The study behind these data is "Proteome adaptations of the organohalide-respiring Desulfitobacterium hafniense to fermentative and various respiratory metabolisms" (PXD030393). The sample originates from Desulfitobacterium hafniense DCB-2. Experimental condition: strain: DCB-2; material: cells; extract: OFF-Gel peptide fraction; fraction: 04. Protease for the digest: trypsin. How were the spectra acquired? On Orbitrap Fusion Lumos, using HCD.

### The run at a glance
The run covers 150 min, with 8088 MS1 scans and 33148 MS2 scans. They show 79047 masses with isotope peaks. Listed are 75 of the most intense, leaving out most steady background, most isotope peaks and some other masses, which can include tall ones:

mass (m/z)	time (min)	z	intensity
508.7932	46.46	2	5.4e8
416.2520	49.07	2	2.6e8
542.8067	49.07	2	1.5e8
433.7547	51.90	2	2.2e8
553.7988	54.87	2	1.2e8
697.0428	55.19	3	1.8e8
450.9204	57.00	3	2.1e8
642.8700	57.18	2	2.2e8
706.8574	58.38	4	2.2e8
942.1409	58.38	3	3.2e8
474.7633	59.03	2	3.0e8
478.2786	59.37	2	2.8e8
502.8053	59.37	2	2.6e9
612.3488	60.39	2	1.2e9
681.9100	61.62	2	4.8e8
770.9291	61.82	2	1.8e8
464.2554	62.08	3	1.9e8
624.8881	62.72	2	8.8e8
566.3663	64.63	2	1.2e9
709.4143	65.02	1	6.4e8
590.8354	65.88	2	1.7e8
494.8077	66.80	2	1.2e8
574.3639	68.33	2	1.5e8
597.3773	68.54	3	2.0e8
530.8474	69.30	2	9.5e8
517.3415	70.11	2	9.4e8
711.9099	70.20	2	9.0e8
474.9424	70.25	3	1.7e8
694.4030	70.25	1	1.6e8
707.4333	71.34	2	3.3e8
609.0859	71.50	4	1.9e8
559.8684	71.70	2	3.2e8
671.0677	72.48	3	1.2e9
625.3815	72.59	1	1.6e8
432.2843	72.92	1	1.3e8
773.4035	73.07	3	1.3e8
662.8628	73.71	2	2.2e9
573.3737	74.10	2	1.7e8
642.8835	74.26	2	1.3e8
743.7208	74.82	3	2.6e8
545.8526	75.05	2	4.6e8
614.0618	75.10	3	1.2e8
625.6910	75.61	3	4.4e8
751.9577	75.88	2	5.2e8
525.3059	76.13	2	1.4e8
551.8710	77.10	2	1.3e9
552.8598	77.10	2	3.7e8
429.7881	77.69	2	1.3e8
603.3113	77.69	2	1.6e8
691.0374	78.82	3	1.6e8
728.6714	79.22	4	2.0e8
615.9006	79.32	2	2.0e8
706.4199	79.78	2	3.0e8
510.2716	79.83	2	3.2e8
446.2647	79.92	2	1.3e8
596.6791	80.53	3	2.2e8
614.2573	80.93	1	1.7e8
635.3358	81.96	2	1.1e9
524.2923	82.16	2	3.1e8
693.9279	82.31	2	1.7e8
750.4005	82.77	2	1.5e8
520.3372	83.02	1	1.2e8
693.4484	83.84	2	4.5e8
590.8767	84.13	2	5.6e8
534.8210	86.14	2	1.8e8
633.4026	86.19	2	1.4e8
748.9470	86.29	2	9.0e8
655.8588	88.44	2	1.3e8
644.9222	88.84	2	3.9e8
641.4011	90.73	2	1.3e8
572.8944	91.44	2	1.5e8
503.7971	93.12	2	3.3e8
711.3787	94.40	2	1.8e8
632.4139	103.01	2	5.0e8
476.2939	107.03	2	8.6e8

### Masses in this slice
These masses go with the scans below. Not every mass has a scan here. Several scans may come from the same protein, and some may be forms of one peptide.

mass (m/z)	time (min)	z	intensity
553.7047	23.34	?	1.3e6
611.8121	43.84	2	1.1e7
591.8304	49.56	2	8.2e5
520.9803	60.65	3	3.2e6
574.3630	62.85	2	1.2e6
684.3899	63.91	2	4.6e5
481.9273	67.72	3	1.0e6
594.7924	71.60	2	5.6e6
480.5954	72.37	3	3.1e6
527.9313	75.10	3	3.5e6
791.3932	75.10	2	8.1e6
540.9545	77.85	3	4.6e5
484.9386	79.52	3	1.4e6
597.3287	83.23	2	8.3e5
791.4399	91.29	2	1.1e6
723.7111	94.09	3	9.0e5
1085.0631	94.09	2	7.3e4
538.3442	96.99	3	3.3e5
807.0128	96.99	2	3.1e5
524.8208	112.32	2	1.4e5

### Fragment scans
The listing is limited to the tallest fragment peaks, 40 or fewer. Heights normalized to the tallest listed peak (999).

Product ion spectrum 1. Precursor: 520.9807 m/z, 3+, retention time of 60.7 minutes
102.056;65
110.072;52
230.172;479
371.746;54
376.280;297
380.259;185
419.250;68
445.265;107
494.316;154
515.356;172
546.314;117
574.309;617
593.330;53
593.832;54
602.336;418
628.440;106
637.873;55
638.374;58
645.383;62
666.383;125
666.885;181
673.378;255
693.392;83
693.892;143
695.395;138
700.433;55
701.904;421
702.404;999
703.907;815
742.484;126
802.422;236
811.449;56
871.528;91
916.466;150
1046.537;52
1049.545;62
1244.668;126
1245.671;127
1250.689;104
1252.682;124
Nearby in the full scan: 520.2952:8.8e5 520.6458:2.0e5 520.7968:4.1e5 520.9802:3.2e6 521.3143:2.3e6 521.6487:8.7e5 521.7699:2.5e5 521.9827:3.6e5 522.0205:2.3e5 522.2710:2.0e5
Assignments:
| m/z | ion |
|---|---|
| 376.280 | y1 +K[+229.1629] |
| 380.259 | y4++ +NLR |
| 494.316 | y6++ +VE |
| 637.873 | y9++ +GTE |
| 445.265 | b3 +[+229.1629]-GGT |
| 574.309 | b4 +E |
| 673.378 | b5 +V |
| 802.422 | b6 +E |
| 916.466 | b7 +N |
| 593.330 | b9++ +LR |
| 515.356 | y2-NH3 |
| 628.440 | y3-NH3 |
| 742.484 | y4-NH3 |
| 371.746 | y4-NH3++ |
| 871.528 | y5-NH3 |
| 546.314 | a4 |
| 645.383 | a5 |
| 102.056 | immonium E |
| 230.172 | cleaved tag |
| 593.832 | b9++ 13C |
| 638.374 | y9++ 13C |
Leading candidate: [+229.1629]-GGTEVENLRK[+229.1629]
Reliability: 99%
Other possibilities: n/a

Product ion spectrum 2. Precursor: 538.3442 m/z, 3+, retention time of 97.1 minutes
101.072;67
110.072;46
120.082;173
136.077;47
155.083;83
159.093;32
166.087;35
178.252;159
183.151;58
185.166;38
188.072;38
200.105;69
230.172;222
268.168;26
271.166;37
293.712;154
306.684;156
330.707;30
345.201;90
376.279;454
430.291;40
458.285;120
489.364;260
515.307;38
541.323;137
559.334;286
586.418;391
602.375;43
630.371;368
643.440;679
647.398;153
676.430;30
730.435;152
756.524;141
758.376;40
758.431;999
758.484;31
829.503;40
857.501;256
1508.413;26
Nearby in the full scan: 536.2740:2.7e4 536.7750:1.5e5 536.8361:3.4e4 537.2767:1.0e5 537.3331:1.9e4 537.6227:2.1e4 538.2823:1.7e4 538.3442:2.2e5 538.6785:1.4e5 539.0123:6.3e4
Assignments:
| m/z | ion |
|---|---|
| 376.279 | y1 +K[+229.1629] |
| 489.364 | y2 +L |
| 586.418 | y3 +P |
| 293.712 | y3++ |
| 643.440 | y4 +G |
| 756.524 | y5 +I |
| 345.201 | b1 +[+229.1629]-D |
| 458.285 | b2 +I |
| 559.334 | b3 +T |
| 630.371 | b4 +A |
| 758.431 | b5 +Q |
| 857.501 | b6 +V |
| 541.323 | b3-H2O |
| 430.291 | a2 |
| 602.375 | a4 |
| 730.435 | a5 |
| 829.503 | a6 |
| 155.083 | int(GP) |
| 200.105 | int(AQ) |
| 268.168 | int(IGP) |
| 101.072 | immonium Q |
| 230.172 | cleaved tag |
Leading candidate: [+229.1629]-DITAQVIGPLK[+229.1629]
Reliability: 99%
Other possibilities: n/a

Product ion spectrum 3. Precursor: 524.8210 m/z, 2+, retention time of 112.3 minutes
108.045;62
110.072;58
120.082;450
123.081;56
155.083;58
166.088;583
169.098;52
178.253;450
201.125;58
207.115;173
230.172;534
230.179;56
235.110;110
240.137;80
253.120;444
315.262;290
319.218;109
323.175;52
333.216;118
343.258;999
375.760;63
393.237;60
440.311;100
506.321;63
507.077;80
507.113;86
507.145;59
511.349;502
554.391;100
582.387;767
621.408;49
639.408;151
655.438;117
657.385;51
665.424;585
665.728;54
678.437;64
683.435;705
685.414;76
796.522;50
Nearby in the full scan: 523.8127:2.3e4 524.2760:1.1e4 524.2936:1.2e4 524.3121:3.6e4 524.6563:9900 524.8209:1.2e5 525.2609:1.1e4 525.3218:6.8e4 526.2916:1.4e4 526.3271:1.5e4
Assignments:
| m/z | ion |
|---|---|
| 166.088 | y1 +F |
| 253.120 | y2 +S |
| 343.258 | b1 +[+229.1629]-I |
| 440.311 | b2 +P |
| 511.349 | b3 +A |
| 582.387 | b4 +A |
| 683.435 | b5 +T |
| 796.522 | b6 +L |
| 235.110 | y2-H2O |
| 665.424 | b5-H2O |
| 315.262 | a1 |
| 554.391 | a4 |
| 655.438 | a5 |
| 169.098 | int(PA) |
| 201.125 | int(LS) |
| 240.137 | int(PAA) |
| 120.082 | immonium F |
| 230.172 | cleaved tag |
Leading candidate: [+229.1629]-IPAATLSF
Reliability: 99%
Other possibilities: n/a

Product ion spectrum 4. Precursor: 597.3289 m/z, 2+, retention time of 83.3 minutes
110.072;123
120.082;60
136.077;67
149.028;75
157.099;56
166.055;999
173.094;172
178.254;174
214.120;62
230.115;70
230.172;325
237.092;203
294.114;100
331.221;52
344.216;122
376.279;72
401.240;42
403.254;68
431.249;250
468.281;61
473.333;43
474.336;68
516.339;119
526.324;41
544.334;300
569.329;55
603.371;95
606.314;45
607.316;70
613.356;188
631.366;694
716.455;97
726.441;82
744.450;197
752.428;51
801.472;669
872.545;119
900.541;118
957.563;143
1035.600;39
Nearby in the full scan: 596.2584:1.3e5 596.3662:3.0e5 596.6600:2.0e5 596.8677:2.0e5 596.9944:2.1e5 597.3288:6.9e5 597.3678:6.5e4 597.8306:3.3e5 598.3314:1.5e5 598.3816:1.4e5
Assignments:
| m/z | ion |
|---|---|
| 166.055 | y1 +M[+15.9949] |
| 237.092 | y2 +A |
| 294.114 | y3 +G |
| 344.216 | b1 +[+229.1629]-N |
| 431.249 | b2 +S |
| 544.334 | b3 +L |
| 631.366 | b4 +S |
| 744.450 | b5 +I |
| 801.472 | b6 +G |
| 900.541 | b7 +V |
| 957.563 | b8 +G |
| 173.094 | y2-CH4SO |
| 230.115 | y3-CH4SO |
| 526.324 | b3-H2O |
| 613.356 | b4-H2O |
| 726.441 | b5-H2O |
| 403.254 | a2 |
| 516.339 | a3 |
| 603.371 | a4 |
| 716.455 | a5 |
| 872.545 | a7 |
| 157.099 | int(GV) |
| 214.120 | int(GVG) |
| 401.240 | int(SLSI) |
| 230.172 | cleaved tag |
Leading candidate: [+229.1629]-NSLSIGVGAM[+15.9949]
Reliability: 99%
Other possibilities: n/a

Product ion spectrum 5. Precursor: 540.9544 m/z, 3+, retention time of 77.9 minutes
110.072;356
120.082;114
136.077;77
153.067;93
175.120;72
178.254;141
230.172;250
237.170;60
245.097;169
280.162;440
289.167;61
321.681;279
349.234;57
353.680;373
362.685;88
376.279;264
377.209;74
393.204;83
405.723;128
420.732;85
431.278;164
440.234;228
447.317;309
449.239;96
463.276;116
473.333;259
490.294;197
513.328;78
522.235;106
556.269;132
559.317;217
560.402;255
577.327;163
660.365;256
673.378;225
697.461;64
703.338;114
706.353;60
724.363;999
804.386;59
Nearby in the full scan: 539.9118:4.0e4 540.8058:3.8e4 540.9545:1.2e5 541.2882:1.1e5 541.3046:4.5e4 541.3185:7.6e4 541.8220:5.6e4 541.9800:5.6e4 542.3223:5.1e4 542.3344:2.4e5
Assignments:
| m/z | ion |
|---|---|
| 376.279 | y1 +K[+229.1629] |
| 473.333 | y2 +P |
| 237.170 | y2++ |
| 393.204 | b1 +[+229.1629]-M[+31.9898] |
| 556.269 | b2 +Y |
| 703.338 | b3 +F |
| 804.386 | b4 +T |
| 120.082 | immonium F |
| 136.077 | immonium Y |
| 230.172 | cleaved tag |
Leading candidate: [+229.1629]-M[+31.9898]YFTADGTPK[+229.1629]
Reliability: 90%
Other possibilities: n/a

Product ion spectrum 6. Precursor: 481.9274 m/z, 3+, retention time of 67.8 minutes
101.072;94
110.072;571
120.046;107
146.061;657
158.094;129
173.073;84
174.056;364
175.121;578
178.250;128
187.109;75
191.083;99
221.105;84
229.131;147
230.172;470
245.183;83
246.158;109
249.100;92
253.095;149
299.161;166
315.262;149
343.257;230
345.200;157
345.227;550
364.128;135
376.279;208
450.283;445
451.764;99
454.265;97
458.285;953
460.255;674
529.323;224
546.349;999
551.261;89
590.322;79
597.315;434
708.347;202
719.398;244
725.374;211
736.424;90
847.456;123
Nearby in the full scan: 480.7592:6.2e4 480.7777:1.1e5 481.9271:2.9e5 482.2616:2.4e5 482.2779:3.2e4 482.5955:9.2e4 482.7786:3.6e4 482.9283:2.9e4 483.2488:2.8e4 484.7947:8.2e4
Assignments:
| m/z | ion |
|---|---|
| 175.121 | y1 +R |
| 246.158 | y2 +A |
| 345.227 | y3 +V |
| 460.255 | y4 +D |
| 597.315 | y5 +H |
| 299.161 | y5++ |
| 725.374 | y6 +Q |
| 551.261 | y9++ +DAW[+3.9949] |
| 343.257 | b1 +[+229.1629]-I |
| 458.285 | b2 +D |
| 529.323 | b3 +A |
| 719.398 | b4 +W[+3.9949] |
| 847.456 | b5 +Q |
| 158.094 | y1-NH3 |
| 229.131 | y2-NH3 |
| 708.347 | y6-NH3 |
| 315.262 | a1 |
| 253.095 | int(HD) |
| 101.072 | immonium Q |
| 110.072 | immonium H |
| 230.172 | cleaved tag |
Leading candidate: [+229.1629]-IDAW[+3.9949]QHDVAR
Reliability: 90%
Other possibilities: n/a

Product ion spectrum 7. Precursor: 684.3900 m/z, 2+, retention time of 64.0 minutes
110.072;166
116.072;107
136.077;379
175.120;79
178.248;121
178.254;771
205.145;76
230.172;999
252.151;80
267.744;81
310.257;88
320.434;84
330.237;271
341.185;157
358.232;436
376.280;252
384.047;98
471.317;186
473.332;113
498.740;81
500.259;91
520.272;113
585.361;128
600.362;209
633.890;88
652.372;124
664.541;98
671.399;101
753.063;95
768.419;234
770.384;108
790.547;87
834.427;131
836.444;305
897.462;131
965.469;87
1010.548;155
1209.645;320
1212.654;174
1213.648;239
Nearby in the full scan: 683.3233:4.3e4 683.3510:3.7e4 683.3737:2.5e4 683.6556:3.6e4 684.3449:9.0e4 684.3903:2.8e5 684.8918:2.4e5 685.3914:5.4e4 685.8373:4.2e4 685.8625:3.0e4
Assignments:
| m/z | ion |
|---|---|
| 376.280 | y1 +K[+229.1629] |
| 768.419 | y5 |
| 897.462 | y6 +E |
| 1010.548 | y7 +L |
| 358.232 | b1 +[+229.1629]-Q |
| 471.317 | b2 +L |
| 600.362 | b3 +E |
| 671.399 | b4 +A |
| 834.427 | b5 +M[+31.9898] |
| 330.237 | a1 |
| 230.172 | cleaved tag |
Leading candidate: [+229.1629]-QLEAM[+31.9898]TGK[+229.1629]
Reliability: 90%
Other possibilities: n/a

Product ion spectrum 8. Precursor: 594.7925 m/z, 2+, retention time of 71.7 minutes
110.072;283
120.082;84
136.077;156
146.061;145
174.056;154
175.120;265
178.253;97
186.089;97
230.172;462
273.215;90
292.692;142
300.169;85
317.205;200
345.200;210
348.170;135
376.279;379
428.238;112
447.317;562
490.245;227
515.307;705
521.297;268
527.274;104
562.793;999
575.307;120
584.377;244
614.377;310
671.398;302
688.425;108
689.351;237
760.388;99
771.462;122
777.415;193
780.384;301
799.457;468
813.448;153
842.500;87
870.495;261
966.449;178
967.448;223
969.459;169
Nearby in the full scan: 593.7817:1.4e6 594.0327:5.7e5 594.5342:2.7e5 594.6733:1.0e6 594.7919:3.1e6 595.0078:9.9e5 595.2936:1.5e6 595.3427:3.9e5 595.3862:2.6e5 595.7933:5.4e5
Assignments: none made
Leading candidate: unassigned

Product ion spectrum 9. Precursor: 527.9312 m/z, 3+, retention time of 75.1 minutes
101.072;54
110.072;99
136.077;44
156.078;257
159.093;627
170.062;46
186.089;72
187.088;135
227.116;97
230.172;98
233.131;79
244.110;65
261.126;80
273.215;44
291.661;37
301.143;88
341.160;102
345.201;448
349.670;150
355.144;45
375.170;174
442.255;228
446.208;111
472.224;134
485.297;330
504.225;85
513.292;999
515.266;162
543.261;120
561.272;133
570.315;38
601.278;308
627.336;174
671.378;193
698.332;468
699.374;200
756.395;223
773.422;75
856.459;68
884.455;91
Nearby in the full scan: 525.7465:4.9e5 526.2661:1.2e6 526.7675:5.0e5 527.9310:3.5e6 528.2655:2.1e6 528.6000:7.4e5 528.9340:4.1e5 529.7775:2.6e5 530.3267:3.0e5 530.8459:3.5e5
Assignments:
| m/z | ion |
|---|---|
| 156.078 | y1 +H |
| 227.116 | y2 +A |
| 341.160 | y3 +N |
| 504.225 | y4 +Y |
| 601.278 | y5 +P |
| 301.143 | y5++ |
| 698.332 | y6 +P |
| 349.670 | y6++ |
| 345.201 | b1 +[+229.1629]-D |
| 442.255 | b2 +P |
| 513.292 | b3 +A |
| 699.374 | b4 +W |
| 756.395 | b5 +G |
| 884.455 | b6 +Q |
| 485.297 | a3 |
| 671.378 | a4 |
| 856.459 | a6 |
| 186.089 | int(GQ) |
| 233.131 | int(PY-CO) |
| 244.110 | int(WG) |
| 261.126 | int(PY) |
| 375.170 | int(PYN) |
| 446.208 | int(PYNA) |
| 472.224 | int(PPYN) |
| 543.261 | int(PPYNA) |
| 101.072 | immonium Q |
| 110.072 | immonium H |
| 136.077 | immonium Y |
| 159.093 | immonium W |
| 230.172 | cleaved tag |
Leading candidate: [+229.1629]-DPAWGQPPYNAH
Reliability: 99%
Other possibilities: n/a

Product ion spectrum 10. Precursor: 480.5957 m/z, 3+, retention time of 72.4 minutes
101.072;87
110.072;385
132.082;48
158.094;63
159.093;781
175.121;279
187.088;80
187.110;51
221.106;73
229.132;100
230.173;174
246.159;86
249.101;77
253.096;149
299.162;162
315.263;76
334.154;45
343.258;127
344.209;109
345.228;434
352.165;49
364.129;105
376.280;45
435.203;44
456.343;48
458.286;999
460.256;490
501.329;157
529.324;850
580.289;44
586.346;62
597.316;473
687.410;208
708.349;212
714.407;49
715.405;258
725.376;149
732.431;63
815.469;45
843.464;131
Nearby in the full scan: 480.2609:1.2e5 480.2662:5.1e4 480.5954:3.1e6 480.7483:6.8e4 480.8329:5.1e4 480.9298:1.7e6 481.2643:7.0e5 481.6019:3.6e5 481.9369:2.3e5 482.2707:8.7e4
Compared with scan 6, this peptide measures about 4.00 Da lighter. Recurring here: scan 6's b3, y1, y2, y3, y4, y5, y5++ and y6. Moved by the same mass: scan 6's b4 to 715.405, b5 to 843.464.
Assignments:
| m/z | ion |
|---|---|
| 175.121 | y1 +R |
| 246.159 | y2 +A |
| 345.228 | y3 +V |
| 460.256 | y4 +D |
| 597.316 | y5 +H |
| 299.162 | y5++ |
| 725.376 | y6 +Q |
| 343.258 | b1 +[+229.1629]-I |
| 458.286 | b2 +D |
| 529.324 | b3 +A |
| 715.405 | b4 +W |
| 843.464 | b5 +Q |
| 158.094 | y1-NH3 |
| 229.132 | y2-NH3 |
| 580.289 | y5-NH3 |
| 708.349 | y6-NH3 |
| 315.263 | a1 |
| 501.329 | a3 |
| 687.410 | a4 |
| 815.469 | a5 |
| 253.096 | int(HD) |
| 352.165 | int(HDV) |
| 101.072 | immonium Q |
| 110.072 | immonium H |
| 159.093 | immonium W |
| 230.173 | cleaved tag |
Leading candidate: [+229.1629]-IDAWQHDVAR
Reliability: 99%
Other possibilities: n/a

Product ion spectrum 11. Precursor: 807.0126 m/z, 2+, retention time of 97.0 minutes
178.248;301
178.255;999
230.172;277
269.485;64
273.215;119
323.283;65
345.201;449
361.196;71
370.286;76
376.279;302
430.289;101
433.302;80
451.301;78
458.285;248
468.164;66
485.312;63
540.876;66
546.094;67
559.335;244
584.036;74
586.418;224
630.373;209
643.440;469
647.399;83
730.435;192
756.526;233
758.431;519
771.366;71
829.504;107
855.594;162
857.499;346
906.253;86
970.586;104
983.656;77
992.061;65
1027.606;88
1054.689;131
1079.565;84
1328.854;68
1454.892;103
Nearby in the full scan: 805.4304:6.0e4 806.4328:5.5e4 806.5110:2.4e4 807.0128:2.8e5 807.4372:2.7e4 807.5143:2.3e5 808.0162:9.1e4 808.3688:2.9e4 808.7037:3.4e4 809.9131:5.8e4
The same neutral mass as scan 2, in a different charge state and at about the same time. Shared peaks include that scan's b3, b4, b5, b6, y1, y3, y4 and y5.
Assignments:
| m/z | ion |
|---|---|
| 376.279 | y1 +K[+229.1629] |
| 586.418 | y3 +PL |
| 643.440 | y4 +G |
| 756.526 | y5 +I |
| 855.594 | y6 +V |
| 983.656 | y7 +Q |
| 1054.689 | y8 +A |
| 345.201 | b1 +[+229.1629]-D |
| 458.285 | b2 +I |
| 559.335 | b3 +T |
| 630.373 | b4 +A |
| 758.431 | b5 +Q |
| 857.499 | b6 +V |
| 970.586 | b7 +I |
| 1027.606 | b8 +G |
| 430.289 | a2 |
| 730.435 | a5 |
| 829.504 | a6 |
| 230.172 | cleaved tag |
Leading candidate: [+229.1629]-DITAQVIGPLK[+229.1629]
Reliability: 99%
Other possibilities: n/a

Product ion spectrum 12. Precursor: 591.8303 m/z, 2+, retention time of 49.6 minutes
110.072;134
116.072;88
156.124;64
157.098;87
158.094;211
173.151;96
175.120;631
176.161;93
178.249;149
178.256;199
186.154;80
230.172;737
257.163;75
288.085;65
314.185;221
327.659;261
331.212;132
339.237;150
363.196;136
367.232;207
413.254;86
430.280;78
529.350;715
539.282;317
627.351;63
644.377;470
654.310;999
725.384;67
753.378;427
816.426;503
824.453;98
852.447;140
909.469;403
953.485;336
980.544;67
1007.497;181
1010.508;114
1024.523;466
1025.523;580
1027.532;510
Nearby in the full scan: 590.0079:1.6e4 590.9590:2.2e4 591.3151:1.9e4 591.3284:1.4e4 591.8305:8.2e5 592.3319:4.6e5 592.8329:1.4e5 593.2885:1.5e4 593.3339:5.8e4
Assignments:
| m/z | ion |
|---|---|
| 175.120 | y1 +R |
| 331.212 | y3 +GV |
| 430.280 | y4 +V |
| 529.350 | y5 +V |
| 644.377 | y6 +D |
| 816.426 | y8 +GD |
| 367.232 | b1 +[+229.1629]-H |
| 539.282 | b3 +GD |
| 654.310 | b4 +D |
| 327.659 | b4++ |
| 753.378 | b5 +V |
| 852.447 | b6 +V |
| 909.469 | b7 +G |
| 158.094 | y1-NH3 |
| 257.163 | y2-NH3 |
| 314.185 | y3-NH3 |
| 413.254 | y4-NH3 |
| 627.351 | y6-NH3 |
| 339.237 | a1 |
| 725.384 | a5 |
| 824.453 | a6 |
| 157.098 | int(VG) |
| 288.085 | int(GDD) |
| 110.072 | immonium H |
| 230.172 | cleaved tag |
Leading candidate: [+229.1629]-HGDDVVGVR
Reliability: 99%
Other possibilities: n/a

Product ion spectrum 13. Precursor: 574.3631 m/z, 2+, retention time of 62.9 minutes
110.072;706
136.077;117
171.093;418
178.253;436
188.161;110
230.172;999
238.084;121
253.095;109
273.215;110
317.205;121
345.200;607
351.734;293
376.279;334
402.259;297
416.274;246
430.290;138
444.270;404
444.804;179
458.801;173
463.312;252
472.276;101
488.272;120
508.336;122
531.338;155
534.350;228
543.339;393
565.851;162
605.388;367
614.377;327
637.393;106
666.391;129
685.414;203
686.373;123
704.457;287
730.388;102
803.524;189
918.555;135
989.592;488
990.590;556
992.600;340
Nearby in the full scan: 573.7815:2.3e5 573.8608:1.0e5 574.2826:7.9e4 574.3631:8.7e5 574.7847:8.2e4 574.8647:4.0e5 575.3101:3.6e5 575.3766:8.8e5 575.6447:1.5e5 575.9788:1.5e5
Assignments:
| m/z | ion |
|---|---|
| 376.279 | y1 +K[+229.1629] |
| 463.312 | y2 +S |
| 534.350 | y3 +A |
| 605.388 | y4 +A |
| 704.457 | y5 +V |
| 803.524 | y6 +V |
| 345.200 | b1 +[+229.1629]-D |
| 444.270 | b2 +V |
| 543.339 | b3 +V |
| 614.377 | b4 +A |
| 685.414 | b5 +A |
| 317.205 | a1 |
| 416.274 | a2 |
| 565.851 | p-NH3++ |
| 230.172 | cleaved tag |
Leading candidate: [+229.1629]-DVVAASK[+229.1629]
Reliability: 99%
Other possibilities: n/a

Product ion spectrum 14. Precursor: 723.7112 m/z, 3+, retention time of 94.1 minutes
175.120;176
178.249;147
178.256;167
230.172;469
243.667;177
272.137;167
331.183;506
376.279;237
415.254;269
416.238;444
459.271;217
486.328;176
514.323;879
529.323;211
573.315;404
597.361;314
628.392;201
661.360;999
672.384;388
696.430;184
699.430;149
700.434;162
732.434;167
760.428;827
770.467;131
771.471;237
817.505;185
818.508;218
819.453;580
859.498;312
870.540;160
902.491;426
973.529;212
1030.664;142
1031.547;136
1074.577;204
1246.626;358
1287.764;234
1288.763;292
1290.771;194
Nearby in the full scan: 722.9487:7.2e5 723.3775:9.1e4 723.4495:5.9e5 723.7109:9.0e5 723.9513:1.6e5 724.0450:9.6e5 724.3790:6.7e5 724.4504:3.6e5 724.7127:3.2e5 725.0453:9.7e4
Assignments:
| m/z | ion |
|---|---|
| 175.120 | y1 +R |
| 459.271 | y4 +GLN |
| 573.315 | y5 +N |
| 672.384 | y6 +V |
| 819.453 | y7 +F |
| 415.254 | b2 +[+229.1629]-QG |
| 514.323 | b3 +V |
| 661.360 | b4 +M[+15.9949] |
| 760.428 | b5 +V |
| 859.498 | b6 +V |
| 1031.547 | b8 +GD |
| 272.137 | y2-NH3 |
| 902.491 | y8-CH4SO |
| 973.529 | y9-CH4SO |
| 1074.577 | y10-CH4SO |
| 1246.626 | y12-CH4SO |
| 597.361 | b4-CH4SO |
| 696.430 | b5-CH4SO |
| 486.328 | a3 |
| 732.434 | a5 |
| 230.172 | cleaved tag |
Leading candidate: [+229.1629]-QGVM[+15.9949]VVGDTAM[+15.9949]FVNGLNR
Reliability: 99%
Other possibilities: n/a

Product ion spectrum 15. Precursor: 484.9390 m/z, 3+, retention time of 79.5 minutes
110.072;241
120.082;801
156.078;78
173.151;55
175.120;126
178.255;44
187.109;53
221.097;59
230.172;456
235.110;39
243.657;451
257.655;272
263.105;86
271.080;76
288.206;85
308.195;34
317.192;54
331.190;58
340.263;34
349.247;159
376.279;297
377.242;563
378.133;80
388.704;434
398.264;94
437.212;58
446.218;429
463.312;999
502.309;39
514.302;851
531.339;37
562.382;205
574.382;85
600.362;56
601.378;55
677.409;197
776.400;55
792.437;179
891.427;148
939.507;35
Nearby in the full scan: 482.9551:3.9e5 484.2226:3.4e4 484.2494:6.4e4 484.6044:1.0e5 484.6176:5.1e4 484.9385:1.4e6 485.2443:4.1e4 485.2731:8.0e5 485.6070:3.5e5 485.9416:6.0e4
Assignments:
| m/z | ion |
|---|---|
| 376.279 | y1 +K[+229.1629] |
| 463.312 | y2 +S |
| 562.382 | y3 +V |
| 677.409 | y4 +D |
| 792.437 | y5 +D |
| 939.507 | y6 +F |
| 377.242 | b1 +[+229.1629]-F |
| 514.302 | b2 +H |
| 257.655 | b2++ |
| 331.190 | b3++ +F |
| 776.400 | b4 +D |
| 388.704 | b4++ |
| 891.427 | b5 +D |
| 446.218 | b5++ |
| 437.212 | b5-H2O++ |
| 349.247 | a1 |
| 187.109 | int(VS) |
| 235.110 | int(FD-CO) |
| 263.105 | int(FD) |
| 378.133 | int(FDD) |
| 110.072 | immonium H |
| 120.082 | immonium F |
| 230.172 | cleaved tag |
Leading candidate: [+229.1629]-FHFDDVSK[+229.1629]
Reliability: 99%
Other possibilities: n/a

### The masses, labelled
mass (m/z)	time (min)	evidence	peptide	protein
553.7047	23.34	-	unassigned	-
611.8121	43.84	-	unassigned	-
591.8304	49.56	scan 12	[+229.1629]-HGDDVVGVR	Electron-transferring-flavoprotein dehydrogenase (B8FX79)
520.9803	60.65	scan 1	[+229.1629]-GGTEVENLRK[+229.1629]	rpsC
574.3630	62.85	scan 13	[+229.1629]-DVVAASK[+229.1629]	Molybdenum ABC transporter, periplasmic molybdate-binding protein (B8FSP8)
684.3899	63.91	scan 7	[+229.1629]-QLEAM[+31.9898]TGK[+229.1629]	rpsC
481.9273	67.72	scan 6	[+229.1629]-IDAW[+3.9949]QHDVAR	Reductive dehalogenase (B8FVX4)
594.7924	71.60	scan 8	unassigned	-
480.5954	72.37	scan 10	[+229.1629]-IDAWQHDVAR	Reductive dehalogenase (B8FVX4)
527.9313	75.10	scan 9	[+229.1629]-DPAWGQPPYNAH	Electron-transferring-flavoprotein dehydrogenase (B8FX79)
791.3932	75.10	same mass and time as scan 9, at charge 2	[+229.1629]-DPAWGQPPYNAH	Electron-transferring-flavoprotein dehydrogenase (B8FX79)
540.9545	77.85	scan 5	[+229.1629]-M[+31.9898]YFTADGTPK[+229.1629]	Electron-transferring-flavoprotein dehydrogenase (B8FX79)
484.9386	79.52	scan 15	[+229.1629]-FHFDDVSK[+229.1629]	Reductive dehalogenase (B8FVX4)
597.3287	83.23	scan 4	[+229.1629]-NSLSIGVGAM[+15.9949]	Electron-transferring-flavoprotein dehydrogenase (B8FX79)
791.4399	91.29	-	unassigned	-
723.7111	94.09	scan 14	[+229.1629]-QGVM[+15.9949]VVGDTAM[+15.9949]FVNGLNR	Electron-transferring-flavoprotein dehydrogenase (B8FX79)
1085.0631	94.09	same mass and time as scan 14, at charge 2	[+229.1629]-QGVM[+15.9949]VVGDTAM[+15.9949]FVNGLNR	Electron-transferring-flavoprotein dehydrogenase (B8FX79)
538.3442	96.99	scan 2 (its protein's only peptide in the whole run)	[+229.1629]-DITAQVIGPLK[+229.1629]	Uncharacterized protein (B8FXR7) (rests on one peptide)
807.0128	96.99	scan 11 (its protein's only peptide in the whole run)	[+229.1629]-DITAQVIGPLK[+229.1629]	Uncharacterized protein (B8FXR7) (rests on one peptide)
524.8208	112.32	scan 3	[+229.1629]-IPAATLSF	Molybdenum ABC transporter, periplasmic molybdate-binding protein (B8FSP8)

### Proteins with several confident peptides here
- Scans 1 and 7: 2 peptides of Small ribosomal subunit protein uS3 (rpsC, B8G1X2). These scans cover residues 79-96 of its 219 residues.
- Scans 3 and 13: 2 peptides of Molybdenum ABC transporter, periplasmic molybdate-binding protein (Dhaf_2226, B8FSP8). These scans cover residues 110-116 and 226-233 of its 265 residues.
- Scans 4, 5, 9, 12 and 14: 5 peptides of Electron-transferring-flavoprotein dehydrogenase (Dhaf_2774, B8FX79). These scans cover residues 90-101, 135-143, 231-240, 295-312 and 389-398 of its 430 residues.
- Scans 6, 10 and 15: 2 peptides of Reductive dehalogenase (Dhaf_0696, B8FVX4). These scans cover residues 86-93 and 490-499 of its 550 residues.